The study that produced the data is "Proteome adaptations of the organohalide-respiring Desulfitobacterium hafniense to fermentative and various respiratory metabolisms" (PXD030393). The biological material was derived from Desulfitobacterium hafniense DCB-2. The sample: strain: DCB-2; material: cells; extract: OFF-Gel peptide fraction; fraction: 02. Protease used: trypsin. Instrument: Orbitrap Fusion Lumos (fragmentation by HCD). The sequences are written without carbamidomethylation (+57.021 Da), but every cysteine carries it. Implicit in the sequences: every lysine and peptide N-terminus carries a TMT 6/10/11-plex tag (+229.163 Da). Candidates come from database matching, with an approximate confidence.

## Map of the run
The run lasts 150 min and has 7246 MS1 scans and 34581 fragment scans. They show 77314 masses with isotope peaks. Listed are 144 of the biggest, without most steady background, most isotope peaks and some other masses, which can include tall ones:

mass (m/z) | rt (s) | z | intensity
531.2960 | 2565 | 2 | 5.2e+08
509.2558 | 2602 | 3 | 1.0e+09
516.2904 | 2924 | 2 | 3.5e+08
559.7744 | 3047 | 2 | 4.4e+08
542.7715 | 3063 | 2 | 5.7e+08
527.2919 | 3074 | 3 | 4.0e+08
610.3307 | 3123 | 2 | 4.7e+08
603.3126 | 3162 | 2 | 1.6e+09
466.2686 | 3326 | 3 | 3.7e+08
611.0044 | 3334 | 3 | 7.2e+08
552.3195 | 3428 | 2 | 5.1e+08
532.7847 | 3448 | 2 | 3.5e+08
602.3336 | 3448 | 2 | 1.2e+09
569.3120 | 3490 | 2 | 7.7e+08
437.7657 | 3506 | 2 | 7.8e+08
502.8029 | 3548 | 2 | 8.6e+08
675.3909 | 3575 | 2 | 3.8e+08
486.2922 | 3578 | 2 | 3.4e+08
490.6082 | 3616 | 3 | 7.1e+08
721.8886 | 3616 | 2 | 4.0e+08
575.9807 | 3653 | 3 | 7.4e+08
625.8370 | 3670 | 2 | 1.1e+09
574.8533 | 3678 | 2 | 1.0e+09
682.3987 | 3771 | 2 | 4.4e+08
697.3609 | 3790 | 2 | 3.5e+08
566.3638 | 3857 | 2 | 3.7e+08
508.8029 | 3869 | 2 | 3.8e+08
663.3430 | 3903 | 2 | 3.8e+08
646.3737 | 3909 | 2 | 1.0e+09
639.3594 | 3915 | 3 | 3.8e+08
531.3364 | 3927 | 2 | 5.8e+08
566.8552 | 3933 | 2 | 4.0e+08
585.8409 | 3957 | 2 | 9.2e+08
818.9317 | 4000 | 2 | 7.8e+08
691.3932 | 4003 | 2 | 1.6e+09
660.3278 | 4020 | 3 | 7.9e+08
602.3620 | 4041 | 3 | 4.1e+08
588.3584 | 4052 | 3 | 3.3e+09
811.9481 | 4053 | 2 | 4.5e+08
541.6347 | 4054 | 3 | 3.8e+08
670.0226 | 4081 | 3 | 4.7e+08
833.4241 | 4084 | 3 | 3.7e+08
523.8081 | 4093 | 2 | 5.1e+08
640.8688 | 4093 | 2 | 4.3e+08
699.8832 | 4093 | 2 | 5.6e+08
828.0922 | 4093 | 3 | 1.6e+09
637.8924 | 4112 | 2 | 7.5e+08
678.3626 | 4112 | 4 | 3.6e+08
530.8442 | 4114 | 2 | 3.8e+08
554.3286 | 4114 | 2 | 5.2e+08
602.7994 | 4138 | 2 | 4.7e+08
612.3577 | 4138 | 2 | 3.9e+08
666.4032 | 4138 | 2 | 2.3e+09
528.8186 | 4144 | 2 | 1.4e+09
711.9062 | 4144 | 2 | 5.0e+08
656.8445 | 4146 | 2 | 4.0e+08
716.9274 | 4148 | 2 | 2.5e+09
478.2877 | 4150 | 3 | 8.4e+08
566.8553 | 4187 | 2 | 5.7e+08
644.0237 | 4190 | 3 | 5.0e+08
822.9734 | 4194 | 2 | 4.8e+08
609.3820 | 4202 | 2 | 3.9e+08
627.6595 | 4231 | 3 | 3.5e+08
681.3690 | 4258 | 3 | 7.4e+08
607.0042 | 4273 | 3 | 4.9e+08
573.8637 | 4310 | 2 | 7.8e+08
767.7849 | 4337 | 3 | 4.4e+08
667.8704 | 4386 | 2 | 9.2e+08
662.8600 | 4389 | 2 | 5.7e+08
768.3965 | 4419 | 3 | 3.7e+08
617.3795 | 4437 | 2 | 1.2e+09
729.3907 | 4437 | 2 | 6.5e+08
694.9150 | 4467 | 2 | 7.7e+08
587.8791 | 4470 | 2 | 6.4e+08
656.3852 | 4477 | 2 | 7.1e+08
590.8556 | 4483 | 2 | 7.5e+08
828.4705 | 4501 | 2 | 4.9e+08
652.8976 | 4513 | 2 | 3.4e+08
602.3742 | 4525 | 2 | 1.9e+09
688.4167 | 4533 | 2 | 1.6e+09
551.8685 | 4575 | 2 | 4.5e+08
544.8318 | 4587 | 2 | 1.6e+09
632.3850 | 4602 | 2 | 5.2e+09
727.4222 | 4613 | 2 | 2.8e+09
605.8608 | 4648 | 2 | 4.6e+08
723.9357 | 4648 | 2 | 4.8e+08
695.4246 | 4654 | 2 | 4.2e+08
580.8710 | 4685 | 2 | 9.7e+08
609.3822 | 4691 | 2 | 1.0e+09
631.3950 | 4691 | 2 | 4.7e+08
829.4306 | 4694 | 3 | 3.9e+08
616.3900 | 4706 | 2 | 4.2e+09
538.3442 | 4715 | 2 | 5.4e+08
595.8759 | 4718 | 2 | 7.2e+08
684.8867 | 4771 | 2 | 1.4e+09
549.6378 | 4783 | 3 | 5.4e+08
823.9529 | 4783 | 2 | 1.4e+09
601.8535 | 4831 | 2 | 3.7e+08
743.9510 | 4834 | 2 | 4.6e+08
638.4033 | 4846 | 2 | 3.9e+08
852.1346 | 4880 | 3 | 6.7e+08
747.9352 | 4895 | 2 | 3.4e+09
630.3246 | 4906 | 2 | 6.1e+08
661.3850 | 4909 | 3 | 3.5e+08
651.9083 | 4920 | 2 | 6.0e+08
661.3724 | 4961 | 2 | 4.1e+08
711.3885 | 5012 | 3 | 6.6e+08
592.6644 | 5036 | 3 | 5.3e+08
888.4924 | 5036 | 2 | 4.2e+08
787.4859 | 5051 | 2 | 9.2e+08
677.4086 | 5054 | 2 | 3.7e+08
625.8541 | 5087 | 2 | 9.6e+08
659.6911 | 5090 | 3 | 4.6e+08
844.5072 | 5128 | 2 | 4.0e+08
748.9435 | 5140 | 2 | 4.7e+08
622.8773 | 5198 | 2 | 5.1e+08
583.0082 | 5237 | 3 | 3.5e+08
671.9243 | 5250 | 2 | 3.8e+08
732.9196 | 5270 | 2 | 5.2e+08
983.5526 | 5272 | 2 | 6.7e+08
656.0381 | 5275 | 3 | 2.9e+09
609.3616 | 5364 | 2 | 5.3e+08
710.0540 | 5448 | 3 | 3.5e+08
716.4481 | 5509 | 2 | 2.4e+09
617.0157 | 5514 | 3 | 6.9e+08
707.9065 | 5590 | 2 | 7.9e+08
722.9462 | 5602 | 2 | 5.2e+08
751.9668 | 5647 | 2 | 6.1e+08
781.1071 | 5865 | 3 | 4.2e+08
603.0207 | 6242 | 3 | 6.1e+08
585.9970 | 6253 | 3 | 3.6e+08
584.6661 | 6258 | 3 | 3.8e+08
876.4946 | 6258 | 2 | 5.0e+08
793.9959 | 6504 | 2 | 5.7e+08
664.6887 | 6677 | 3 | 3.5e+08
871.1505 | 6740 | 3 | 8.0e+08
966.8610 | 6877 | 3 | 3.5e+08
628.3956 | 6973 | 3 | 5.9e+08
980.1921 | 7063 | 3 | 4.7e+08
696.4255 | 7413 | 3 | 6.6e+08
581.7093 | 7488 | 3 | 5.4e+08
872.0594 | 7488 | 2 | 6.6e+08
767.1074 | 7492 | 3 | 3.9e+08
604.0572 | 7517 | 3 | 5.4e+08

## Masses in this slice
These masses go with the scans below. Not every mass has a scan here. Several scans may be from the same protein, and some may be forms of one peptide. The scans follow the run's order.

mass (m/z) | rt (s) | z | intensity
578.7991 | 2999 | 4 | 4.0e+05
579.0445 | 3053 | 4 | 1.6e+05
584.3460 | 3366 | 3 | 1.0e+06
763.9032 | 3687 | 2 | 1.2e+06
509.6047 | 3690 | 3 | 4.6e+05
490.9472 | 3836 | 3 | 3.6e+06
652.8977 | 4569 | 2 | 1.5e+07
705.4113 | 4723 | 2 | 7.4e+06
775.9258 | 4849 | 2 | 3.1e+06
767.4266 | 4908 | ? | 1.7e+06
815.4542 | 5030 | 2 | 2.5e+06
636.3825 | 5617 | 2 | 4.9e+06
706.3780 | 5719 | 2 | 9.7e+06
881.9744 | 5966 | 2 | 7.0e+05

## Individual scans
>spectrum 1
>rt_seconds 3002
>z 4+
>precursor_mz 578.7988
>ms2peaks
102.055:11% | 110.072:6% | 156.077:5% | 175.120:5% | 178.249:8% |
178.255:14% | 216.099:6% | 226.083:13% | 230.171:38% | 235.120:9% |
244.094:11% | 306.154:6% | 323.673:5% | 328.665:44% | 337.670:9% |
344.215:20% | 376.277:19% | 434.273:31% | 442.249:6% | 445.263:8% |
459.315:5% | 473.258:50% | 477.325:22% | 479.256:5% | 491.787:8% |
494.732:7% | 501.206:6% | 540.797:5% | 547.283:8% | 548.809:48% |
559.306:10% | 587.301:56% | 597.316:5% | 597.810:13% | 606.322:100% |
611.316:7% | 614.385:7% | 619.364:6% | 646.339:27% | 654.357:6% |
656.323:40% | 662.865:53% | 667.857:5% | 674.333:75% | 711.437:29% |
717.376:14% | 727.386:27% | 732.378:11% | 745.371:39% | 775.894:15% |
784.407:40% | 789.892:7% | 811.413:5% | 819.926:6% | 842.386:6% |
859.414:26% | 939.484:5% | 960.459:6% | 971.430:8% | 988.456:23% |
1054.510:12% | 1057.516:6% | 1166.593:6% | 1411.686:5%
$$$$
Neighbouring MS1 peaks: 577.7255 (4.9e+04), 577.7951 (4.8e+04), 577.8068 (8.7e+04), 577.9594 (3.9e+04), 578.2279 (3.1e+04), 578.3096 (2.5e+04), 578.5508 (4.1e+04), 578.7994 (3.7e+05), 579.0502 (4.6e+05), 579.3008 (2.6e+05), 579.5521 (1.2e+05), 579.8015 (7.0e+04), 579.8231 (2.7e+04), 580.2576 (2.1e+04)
Matched peaks:
y1	376.277
y2	477.325
y3	614.385
y4	711.437
y5++	434.273
y6++	491.787
y7++	548.809
y8++	606.322
y9++	662.865
y9+++	442.249
y10++	727.386
y11++	784.407
y12++	819.926
b1	344.215
b2	473.258
b3	587.301
b4	674.333
b5	745.371
b6	859.414
b7	988.456
y2-H2O	459.315
y8-H2O++	597.316
y8-NH3++	597.810
y9-NH3++	654.357
y11-NH3++	775.894
y12-NH3++	811.413
b4-H2O	656.323
b6-NH3	842.386
b7-NH3	971.430
a2	445.263
a3	559.306
a4	646.339
a5	717.376
a7	960.459
int EN-CO	216.099
int EN-H2O	226.083
int PH	235.120
int EN	244.094
int DNDR	501.206
Imm-E	102.055
Imm-H	110.072
tag ion	230.171
Interpretation: NENSANEIDNDRPHTK
Confidence in the match: secure, 99%
From: Sialate O-acetylesterase domain-containing protein (Dhaf_1596, B8FPC0)

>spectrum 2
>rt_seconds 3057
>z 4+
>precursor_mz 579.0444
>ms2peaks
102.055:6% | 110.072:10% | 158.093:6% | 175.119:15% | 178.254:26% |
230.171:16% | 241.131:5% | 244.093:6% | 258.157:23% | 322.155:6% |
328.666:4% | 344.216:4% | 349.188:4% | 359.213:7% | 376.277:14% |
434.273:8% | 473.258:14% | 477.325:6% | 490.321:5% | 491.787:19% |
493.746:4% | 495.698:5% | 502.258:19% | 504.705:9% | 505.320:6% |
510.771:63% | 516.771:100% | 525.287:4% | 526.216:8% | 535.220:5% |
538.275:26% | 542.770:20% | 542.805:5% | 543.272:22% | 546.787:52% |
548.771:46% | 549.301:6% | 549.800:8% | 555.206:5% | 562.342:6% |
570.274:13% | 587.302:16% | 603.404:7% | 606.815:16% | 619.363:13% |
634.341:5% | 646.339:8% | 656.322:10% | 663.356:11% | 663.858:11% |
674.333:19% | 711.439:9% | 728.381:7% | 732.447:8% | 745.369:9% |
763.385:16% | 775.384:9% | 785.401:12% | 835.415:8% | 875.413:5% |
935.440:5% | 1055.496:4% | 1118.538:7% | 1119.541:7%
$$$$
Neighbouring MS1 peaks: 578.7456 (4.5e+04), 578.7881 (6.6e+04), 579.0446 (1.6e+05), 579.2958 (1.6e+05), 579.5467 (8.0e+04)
Relative to scan 1, this peptide measures about 0.98 Da heavier. Recurring here: that scan's b3, b4, b5, y1, y2, y4, y5++ and y6++. Shifted by that mass, divided by the ion's charge: that scan's y7++ to 549.301, y8++ to 606.815, y9++ to 663.356.
Matched peaks:
y1	376.277
y2	477.325
y4	711.439
y5++	434.273
y6++	491.787
y7++	549.301
y8++	606.815
y9++	663.356
b1	344.216
b2	473.258
b3	587.302
b4	674.333
b5	745.369
b3-NH3	570.274
b4-H2O	656.322
a4	646.339
Imm-E	102.055
Imm-H	110.072
tag ion	230.171
y7++ 13C	549.800
y9++ 13C	663.858
Interpretation: NENSANEIDN(deam)DRPHTK
Confidence in the match: secure, 99%
From: Sialate O-acetylesterase domain-containing protein (Dhaf_1596, B8FPC0)

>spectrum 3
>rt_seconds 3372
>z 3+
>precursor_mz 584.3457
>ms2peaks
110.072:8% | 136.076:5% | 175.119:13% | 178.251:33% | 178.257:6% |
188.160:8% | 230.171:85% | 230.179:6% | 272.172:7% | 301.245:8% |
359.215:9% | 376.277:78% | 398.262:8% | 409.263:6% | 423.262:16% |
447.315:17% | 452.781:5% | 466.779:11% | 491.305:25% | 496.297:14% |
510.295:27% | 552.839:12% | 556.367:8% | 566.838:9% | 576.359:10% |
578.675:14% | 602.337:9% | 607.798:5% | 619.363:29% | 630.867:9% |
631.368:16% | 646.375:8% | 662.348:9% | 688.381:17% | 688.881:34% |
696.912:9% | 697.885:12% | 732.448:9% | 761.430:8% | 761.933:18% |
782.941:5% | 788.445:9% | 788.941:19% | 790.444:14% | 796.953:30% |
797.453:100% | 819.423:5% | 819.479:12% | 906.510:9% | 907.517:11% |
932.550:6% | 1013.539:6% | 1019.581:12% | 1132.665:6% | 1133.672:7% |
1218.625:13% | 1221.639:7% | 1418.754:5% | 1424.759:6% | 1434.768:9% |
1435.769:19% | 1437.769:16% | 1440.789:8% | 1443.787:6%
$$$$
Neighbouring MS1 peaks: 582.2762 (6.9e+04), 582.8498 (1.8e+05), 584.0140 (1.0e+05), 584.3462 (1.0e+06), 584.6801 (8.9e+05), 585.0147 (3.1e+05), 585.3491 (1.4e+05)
Matched peaks:
y1	376.277
y2	491.305
y3	619.363
y4	732.448
y5	819.479
y6	906.510
y8++	696.912
b1	359.215
b3++	423.262
b4	932.550
b4++	466.779
b5	1019.581
b5++	510.295
b6	1132.665
b6++	566.838
b7++	630.867
b8++	688.381
y3-NH3	602.337
precursor-NH3+++	578.675
tag ion	230.171
y6 13C	907.517
b6 13C	1133.672
Interpretation: EKESSIQDK
Confidence in the match: secure, 99%
From: Nuclease SbcCD subunit C (Dhaf_0760, B8FW38)

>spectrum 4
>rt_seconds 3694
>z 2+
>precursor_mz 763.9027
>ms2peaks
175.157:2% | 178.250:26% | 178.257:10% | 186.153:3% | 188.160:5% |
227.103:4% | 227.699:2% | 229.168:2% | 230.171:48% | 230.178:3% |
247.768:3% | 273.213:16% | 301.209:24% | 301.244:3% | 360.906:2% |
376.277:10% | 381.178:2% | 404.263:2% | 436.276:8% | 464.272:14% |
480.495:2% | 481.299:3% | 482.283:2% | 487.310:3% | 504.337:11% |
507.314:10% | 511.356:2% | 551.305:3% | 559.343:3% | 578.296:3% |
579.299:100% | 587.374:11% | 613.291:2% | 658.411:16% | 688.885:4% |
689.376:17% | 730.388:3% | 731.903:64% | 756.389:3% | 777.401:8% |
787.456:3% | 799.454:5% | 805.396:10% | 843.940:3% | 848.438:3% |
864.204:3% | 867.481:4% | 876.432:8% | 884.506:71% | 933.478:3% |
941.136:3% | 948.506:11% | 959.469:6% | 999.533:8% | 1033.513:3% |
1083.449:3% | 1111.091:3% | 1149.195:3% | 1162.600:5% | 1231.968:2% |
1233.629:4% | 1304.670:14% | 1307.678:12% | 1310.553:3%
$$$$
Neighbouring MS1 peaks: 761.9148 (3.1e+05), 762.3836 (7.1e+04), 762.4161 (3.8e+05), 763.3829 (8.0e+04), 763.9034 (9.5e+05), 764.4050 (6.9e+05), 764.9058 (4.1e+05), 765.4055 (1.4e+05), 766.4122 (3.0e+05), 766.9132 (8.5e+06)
Matched peaks:
y1	376.277
y2	504.337
y6	948.506
b1	301.209
b2	464.272
b3	579.299
b5	805.396
b6	876.432
y2-NH3	487.310
y3-CH4SO	587.374
y4-CH4SO	658.411
y5-CH4SO	787.456
y6-CH4SO	884.506
y7-CH4SO	999.533
y8-CH4SO	1162.600
b7-CH4SO	959.469
a1	273.213
a2	436.276
a3	551.305
a5	777.401
a6	848.438
precursor-CH4SO++	731.903
tag ion	230.171
Interpretation: AYDPEAM(ox)QK
Confidence in the match: secure, 99%
From: Nuclease SbcCD subunit C (Dhaf_0760, B8FW38)

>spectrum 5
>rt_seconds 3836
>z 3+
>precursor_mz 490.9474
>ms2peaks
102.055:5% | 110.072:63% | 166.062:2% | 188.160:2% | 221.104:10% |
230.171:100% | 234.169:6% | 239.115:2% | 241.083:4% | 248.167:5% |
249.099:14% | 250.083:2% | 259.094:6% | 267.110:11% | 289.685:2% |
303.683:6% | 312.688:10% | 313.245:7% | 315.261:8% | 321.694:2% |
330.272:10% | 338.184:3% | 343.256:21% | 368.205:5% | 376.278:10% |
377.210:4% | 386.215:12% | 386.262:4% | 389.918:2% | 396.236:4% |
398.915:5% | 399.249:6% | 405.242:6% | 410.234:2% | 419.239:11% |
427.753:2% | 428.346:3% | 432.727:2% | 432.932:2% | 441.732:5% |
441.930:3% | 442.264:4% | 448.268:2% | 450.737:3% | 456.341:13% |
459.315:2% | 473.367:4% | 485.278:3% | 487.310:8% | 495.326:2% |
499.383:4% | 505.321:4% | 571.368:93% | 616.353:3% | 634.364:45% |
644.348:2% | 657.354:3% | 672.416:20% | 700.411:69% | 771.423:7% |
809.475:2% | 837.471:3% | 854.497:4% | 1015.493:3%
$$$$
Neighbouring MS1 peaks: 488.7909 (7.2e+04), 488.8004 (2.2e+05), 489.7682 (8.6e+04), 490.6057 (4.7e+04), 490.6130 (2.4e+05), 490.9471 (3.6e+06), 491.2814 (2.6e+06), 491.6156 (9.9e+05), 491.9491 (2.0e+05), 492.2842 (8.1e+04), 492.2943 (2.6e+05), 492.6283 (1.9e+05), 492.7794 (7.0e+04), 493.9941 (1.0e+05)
Matched peaks:
y3	634.364
y4	771.423
y4++	386.215
y5++	450.737
y6	1015.493
b1	343.256
b2	456.341
b3	571.368
b4	700.411
b5	837.471
b5++	419.239
y2-H2O	259.094
y3-H2O	616.353
y4-H2O++	377.210
y5-H2O++	441.732
b5-H2O++	410.234
a1	315.261
a2	428.346
a4	672.416
a5	809.475
int EH-CO	239.115
int EH-H2O	249.099
int EH	267.110
int KE-CO	459.315
int KE	487.310
int HK	495.326
Imm-E	102.055
Imm-H	110.072
tag ion	230.171
Interpretation: LIDEHKEE
Confidence in the match: secure, 99%
From: Transcriptional repressor, CopY family (Dhaf_2098, B8FRZ6)

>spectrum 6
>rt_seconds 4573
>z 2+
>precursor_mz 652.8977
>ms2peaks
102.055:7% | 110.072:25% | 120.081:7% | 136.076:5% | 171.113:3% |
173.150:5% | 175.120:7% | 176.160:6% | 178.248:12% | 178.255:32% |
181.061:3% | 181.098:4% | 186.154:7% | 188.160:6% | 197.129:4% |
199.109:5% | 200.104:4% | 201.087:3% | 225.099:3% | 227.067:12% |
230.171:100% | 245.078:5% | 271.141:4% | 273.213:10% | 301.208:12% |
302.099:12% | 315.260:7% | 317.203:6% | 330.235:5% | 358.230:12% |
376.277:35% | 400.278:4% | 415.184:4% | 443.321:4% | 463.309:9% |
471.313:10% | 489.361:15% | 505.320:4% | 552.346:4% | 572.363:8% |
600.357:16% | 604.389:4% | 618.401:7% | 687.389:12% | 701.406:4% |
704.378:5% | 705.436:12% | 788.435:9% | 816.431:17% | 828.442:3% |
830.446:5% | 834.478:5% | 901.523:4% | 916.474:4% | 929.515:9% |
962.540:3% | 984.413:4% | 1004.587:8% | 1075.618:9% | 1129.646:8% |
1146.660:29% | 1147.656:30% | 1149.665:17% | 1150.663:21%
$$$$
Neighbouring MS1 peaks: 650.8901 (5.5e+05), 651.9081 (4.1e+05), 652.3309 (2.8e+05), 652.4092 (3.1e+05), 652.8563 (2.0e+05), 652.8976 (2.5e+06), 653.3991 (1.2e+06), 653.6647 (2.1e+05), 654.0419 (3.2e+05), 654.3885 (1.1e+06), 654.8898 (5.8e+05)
Matched peaks:
y1	376.277
y2	489.361
y3	618.401
y4	705.436
y5	834.478
y7	1004.587
b1	301.208
b2	358.230
b3	471.313
b4	600.357
b5	687.389
b6	816.431
b7	929.515
a1	273.213
a2	330.235
a3	443.321
a4	572.363
a6	788.435
a7	901.523
Imm-E	102.055
tag ion	230.171
Interpretation: AGLESELK
Confidence in the match: secure, 99%
From: Nuclease SbcCD subunit C (Dhaf_0760, B8FW38)

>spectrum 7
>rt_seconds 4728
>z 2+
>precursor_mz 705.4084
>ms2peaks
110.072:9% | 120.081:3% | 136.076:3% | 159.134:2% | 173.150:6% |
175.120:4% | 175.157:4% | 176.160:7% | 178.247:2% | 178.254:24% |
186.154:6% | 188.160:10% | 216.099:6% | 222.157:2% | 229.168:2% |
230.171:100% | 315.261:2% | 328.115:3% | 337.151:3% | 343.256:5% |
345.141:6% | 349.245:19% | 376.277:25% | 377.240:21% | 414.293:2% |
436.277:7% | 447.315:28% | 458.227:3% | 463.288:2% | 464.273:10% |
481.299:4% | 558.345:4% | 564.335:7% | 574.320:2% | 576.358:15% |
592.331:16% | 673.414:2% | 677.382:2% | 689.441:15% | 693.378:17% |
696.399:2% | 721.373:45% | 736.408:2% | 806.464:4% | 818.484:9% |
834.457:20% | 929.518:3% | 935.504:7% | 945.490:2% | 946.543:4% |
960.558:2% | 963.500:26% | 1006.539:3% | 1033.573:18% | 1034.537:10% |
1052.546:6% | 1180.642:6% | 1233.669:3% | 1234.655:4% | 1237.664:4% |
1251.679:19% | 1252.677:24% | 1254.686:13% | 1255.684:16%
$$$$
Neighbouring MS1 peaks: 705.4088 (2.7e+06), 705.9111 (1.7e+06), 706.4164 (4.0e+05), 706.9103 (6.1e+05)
Matched peaks:
y1	376.277
y2	447.315
y3	576.358
y4	689.441
y5	818.484
y6	946.543
y7	1033.573
b1	377.240
b2	464.273
b3	592.331
b4	721.373
b5	834.457
b6	963.500
b7	1034.537
y3-H2O	558.345
y6-NH3	929.518
b3-H2O	574.320
b6-H2O	945.490
a1	349.245
a2	436.277
a3	564.335
a4	693.378
a5	806.464
a6	935.504
a7	1006.539
precursor-H2O++	696.399
int SQ	216.099
int SQE	345.141
int SQEL	458.227
Imm-F	120.081
tag ion	230.171
Interpretation: FSQELEAK
Confidence in the match: secure, 99%
From: Nuclease SbcCD subunit C (Dhaf_0760, B8FW38)

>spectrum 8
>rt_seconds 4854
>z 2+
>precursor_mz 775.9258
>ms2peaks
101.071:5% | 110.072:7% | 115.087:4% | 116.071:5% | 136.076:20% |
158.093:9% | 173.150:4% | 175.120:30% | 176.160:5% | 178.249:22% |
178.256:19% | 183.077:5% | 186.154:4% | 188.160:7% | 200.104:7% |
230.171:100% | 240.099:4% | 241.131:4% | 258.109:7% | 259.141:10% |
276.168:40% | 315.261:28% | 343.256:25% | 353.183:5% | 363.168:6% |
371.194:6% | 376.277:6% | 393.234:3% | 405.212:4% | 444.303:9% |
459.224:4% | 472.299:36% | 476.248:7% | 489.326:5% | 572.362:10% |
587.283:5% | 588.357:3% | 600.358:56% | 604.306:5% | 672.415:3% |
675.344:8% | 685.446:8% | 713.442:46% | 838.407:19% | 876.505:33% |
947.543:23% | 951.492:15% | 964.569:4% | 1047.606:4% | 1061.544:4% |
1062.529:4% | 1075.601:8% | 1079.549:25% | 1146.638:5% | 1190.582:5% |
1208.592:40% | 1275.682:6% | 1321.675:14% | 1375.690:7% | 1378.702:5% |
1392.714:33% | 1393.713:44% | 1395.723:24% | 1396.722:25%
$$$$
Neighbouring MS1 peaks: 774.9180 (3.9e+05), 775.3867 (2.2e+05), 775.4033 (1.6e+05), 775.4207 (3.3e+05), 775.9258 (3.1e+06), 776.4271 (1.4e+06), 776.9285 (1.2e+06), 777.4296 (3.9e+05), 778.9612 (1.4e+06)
Matched peaks:
y1	175.120
y2	276.168
y3	405.212
y4	476.248
y5	604.306
y6	675.344
y7	838.407
y8	951.492
y9	1079.549
y10	1208.592
b1	343.256
b2	472.299
b3	600.358
b4	713.442
b5	876.505
b6	947.543
b7	1075.601
b8	1146.638
b9	1275.682
y1-NH3	158.093
y2-NH3	259.141
y4-NH3	459.224
y5-NH3	587.283
y9-H2O	1061.544
y9-NH3	1062.529
y10-H2O	1190.582
a1	315.261
a2	444.303
a3	572.362
a4	685.446
a7	1047.606
int AQ	200.104
int EQ-H2O	240.099
int EQ	258.109
int EQI-H2O	353.183
int YAQ	363.168
int EQI	371.194
Imm-Q	101.071
Imm-Y	136.076
tag ion	230.171
Interpretation: IEQIYAQAETR
Confidence in the match: secure, 99%
From: Nuclease SbcCD subunit C (Dhaf_0760, B8FW38)

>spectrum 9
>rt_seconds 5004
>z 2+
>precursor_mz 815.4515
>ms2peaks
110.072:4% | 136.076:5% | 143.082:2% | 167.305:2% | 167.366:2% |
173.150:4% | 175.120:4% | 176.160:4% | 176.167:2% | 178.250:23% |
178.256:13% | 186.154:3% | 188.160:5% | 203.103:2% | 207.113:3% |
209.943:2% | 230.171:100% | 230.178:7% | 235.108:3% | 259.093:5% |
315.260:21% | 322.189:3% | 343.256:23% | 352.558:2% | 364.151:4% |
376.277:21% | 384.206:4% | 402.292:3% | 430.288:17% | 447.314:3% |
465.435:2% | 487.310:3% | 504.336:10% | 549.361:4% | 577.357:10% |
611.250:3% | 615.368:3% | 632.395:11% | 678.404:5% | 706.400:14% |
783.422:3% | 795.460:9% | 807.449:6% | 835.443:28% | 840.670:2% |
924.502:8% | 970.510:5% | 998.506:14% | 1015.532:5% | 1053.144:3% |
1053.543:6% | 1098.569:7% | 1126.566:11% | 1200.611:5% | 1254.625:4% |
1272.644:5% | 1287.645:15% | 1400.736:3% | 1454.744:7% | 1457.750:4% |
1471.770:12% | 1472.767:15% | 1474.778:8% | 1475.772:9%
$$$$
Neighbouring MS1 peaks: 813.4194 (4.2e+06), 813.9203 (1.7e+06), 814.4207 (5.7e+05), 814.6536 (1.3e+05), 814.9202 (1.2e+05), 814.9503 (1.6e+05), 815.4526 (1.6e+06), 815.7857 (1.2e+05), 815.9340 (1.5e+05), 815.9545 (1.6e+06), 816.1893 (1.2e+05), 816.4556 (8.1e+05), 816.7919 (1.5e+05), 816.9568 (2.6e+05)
Matched peaks:
y1	376.277
y2	504.336
y3	632.395
y4	795.460
y5	924.502
y6	1053.543
y7	1200.611
y8	1287.645
b1	343.256
b2	430.288
b3	577.357
b4	706.400
b5	835.443
b6	998.506
b7	1126.566
b8	1254.625
y2-NH3	487.310
y3-NH3	615.368
a1	315.260
a2	402.292
a3	549.361
a4	678.404
a5	807.449
a6	970.510
a7	1098.569
int SF-CO	207.113
int SF	235.108
int EE	259.093
int SFE	364.151
Imm-Y	136.076
tag ion	230.171
Interpretation: ISFEEYQQK
Confidence in the match: secure, 99%
From: Sialate O-acetylesterase domain-containing protein (Dhaf_1596, B8FPC0)

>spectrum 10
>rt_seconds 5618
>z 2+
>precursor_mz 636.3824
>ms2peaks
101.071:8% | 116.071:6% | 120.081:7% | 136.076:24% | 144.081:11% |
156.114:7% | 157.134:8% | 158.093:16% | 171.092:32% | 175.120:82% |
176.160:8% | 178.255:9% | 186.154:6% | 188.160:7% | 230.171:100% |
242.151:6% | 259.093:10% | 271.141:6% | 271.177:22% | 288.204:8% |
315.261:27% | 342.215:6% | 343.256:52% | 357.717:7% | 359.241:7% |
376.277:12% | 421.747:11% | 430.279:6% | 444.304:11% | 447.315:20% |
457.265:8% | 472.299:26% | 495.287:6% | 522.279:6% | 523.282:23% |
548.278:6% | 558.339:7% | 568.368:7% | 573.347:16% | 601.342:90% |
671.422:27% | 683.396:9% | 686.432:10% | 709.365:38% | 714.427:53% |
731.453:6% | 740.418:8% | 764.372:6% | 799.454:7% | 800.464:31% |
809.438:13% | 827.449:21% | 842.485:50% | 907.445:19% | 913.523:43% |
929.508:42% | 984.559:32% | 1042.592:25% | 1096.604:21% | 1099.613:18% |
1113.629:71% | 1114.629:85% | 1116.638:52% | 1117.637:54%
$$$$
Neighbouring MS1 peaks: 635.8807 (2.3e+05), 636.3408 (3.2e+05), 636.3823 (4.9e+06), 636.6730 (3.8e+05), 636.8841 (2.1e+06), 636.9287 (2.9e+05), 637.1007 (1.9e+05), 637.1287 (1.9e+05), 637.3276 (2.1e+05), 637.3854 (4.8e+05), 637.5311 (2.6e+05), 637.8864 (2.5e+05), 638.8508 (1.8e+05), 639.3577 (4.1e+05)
Matched peaks:
y1	175.120
y2	288.204
y3	359.241
y4	430.279
y5	558.339
y6	671.422
y7	800.464
y8	929.508
b1	343.256
b2	472.299
b3	601.342
b4	714.427
b5	842.485
b6	913.523
b7	984.559
y1-NH3	158.093
y2-NH3	271.177
y3-NH3	342.215
a1	315.261
a2	444.304
a3	573.347
a4	686.432
int IQ	242.151
int EE	259.093
int QAA	271.141
Imm-Q	101.071
tag ion	230.171
Interpretation: LEEIQAALR
Confidence in the match: secure, 99%
From: Nuclease SbcCD subunit C (Dhaf_0760, B8FW38)

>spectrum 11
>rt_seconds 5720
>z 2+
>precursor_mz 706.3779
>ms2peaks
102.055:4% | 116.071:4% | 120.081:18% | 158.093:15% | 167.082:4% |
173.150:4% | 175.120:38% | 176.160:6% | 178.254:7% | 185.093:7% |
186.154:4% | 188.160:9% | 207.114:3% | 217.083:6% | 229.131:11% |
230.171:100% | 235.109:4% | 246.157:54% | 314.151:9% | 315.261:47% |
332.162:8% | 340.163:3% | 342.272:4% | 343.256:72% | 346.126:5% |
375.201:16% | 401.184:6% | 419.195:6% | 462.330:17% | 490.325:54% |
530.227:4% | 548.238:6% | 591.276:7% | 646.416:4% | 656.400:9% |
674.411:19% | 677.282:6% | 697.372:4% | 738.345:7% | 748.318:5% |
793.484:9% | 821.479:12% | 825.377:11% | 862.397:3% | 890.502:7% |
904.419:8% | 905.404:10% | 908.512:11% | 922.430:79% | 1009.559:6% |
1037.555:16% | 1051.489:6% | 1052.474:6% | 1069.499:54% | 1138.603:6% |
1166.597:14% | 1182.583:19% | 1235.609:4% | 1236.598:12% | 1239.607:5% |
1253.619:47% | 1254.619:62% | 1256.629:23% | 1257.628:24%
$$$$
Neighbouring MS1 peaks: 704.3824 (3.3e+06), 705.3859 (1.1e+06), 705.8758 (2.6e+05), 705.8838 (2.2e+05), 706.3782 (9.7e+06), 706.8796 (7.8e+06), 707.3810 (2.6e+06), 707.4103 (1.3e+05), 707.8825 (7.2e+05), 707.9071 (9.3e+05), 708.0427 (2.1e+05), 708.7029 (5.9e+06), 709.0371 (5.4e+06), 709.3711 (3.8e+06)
Matched peaks:
y1	175.120
y2	246.157
y3	375.201
y5	591.276
y6	738.345
y7	825.377
y8	922.430
y9	1069.499
b1	343.256
b2	490.325
b4	674.411
b5	821.479
b6	908.512
b7	1037.555
b8	1166.597
y1-NH3	158.093
y2-NH3	229.131
y8-H2O	904.419
y8-NH3	905.404
y9-H2O	1051.489
y9-NH3	1052.474
b4-H2O	656.400
b6-H2O	890.502
a1	315.261
a2	462.330
a4	646.416
a5	793.484
a7	1009.559
a8	1138.603
precursor-H2O++	697.372
int PS-H2O	167.082
int PS	185.093
int SF-CO	207.114
int SE	217.083
int SF	235.109
int FPS-H2O	314.151
int FPS	332.162
int SEE	346.126
int PSFS	419.195
int PSFSE	548.238
int PSFSEE	677.282
Imm-E	102.055
Imm-F	120.081
tag ion	230.171
Interpretation: LFPSFSEEAR
Confidence in the match: secure, 99%
From: HAD-superfamily hydrolase, subfamily IA, variant 1 (Dhaf_1082, B8FZR8)

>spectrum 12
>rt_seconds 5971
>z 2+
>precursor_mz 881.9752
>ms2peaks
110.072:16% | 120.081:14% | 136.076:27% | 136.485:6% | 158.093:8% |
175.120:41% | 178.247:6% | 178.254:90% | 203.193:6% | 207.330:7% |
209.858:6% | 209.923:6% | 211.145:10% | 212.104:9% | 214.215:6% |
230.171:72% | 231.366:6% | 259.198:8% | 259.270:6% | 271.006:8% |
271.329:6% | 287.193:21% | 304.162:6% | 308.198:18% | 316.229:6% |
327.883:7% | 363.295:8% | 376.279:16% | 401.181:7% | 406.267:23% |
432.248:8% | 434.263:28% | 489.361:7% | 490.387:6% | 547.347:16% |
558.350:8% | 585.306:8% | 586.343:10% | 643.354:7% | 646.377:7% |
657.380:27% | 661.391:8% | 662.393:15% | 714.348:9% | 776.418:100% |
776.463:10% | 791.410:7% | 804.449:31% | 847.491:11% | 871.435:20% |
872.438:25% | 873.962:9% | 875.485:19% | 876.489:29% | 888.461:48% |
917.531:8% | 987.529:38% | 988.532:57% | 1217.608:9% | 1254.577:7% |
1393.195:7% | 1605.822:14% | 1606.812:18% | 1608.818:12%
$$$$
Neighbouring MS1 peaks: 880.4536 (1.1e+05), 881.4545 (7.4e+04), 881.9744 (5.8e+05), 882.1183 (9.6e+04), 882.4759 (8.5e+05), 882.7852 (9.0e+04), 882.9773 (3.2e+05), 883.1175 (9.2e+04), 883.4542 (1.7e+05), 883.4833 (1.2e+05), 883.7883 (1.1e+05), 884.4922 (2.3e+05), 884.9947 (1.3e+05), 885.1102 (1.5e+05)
Matched peaks:
y1	175.120
y2	304.162
y6	791.410
y7	888.461
y8	987.529
b1	287.193
b2	434.263
b3	547.347
b4	661.391
b5	776.418
b6	875.485
y1-NH3	158.093
y3-NH3	401.181
y7-NH3	871.435
a1	259.198
a2	406.267
a6	847.491
int PPI	308.198
int PPIYN	585.306
int PPIYNE	714.348
Imm-F	120.081
Imm-Y	136.076
tag ion	230.171
Interpretation: GFLNDVPPIYNER
Confidence in the match: secure, 99%
From: Sialate O-acetylesterase domain-containing protein (Dhaf_1596, B8FPC0)

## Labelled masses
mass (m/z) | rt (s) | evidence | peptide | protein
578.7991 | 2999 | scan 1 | NENSANEIDNDRPHTK | Sialate O-acetylesterase domain-containing protein (B8FPC0)
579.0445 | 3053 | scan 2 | NENSANEIDN(deam)DRPHTK | Sialate O-acetylesterase domain-containing protein (B8FPC0)
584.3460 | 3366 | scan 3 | EKESSIQDK | Nuclease SbcCD subunit C (B8FW38)
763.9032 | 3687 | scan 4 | AYDPEAM(ox)QK | Nuclease SbcCD subunit C (B8FW38)
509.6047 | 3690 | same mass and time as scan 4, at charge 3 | AYDPEAM(ox)QK | Nuclease SbcCD subunit C (B8FW38)
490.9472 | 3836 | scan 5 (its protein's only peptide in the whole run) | LIDEHKEE | Transcriptional repressor, CopY family (B8FRZ6) (rests on one peptide)
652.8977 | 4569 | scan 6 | AGLESELK | Nuclease SbcCD subunit C (B8FW38)
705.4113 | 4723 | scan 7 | FSQELEAK | Nuclease SbcCD subunit C (B8FW38)
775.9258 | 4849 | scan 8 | IEQIYAQAETR | Nuclease SbcCD subunit C (B8FW38)
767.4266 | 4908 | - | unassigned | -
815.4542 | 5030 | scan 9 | ISFEEYQQK | Sialate O-acetylesterase domain-containing protein (B8FPC0)
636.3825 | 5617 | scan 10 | LEEIQAALR | Nuclease SbcCD subunit C (B8FW38)
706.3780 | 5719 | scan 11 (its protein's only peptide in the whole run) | LFPSFSEEAR | HAD-superfamily hydrolase, subfamily IA, variant 1 (B8FZR8) (rests on one peptide)
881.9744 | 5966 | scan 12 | GFLNDVPPIYNER | Sialate O-acetylesterase domain-containing protein (B8FPC0)

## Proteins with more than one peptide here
- Scans 1, 2, 9 and 12: 3 peptides of Sialate O-acetylesterase domain-containing protein (Dhaf_1596, B8FPC0). These scans cover residues 17-29, 236-251 and 267-275 of its 281 residues.
- Scans 3, 4, 6, 7, 8 and 10: 6 peptides of Nuclease SbcCD subunit C (Dhaf_0760, B8FW38). These scans cover residues 464-471, 599-607, 650-658, 757-764, 800-808 and 836-846 of its 1165 residues.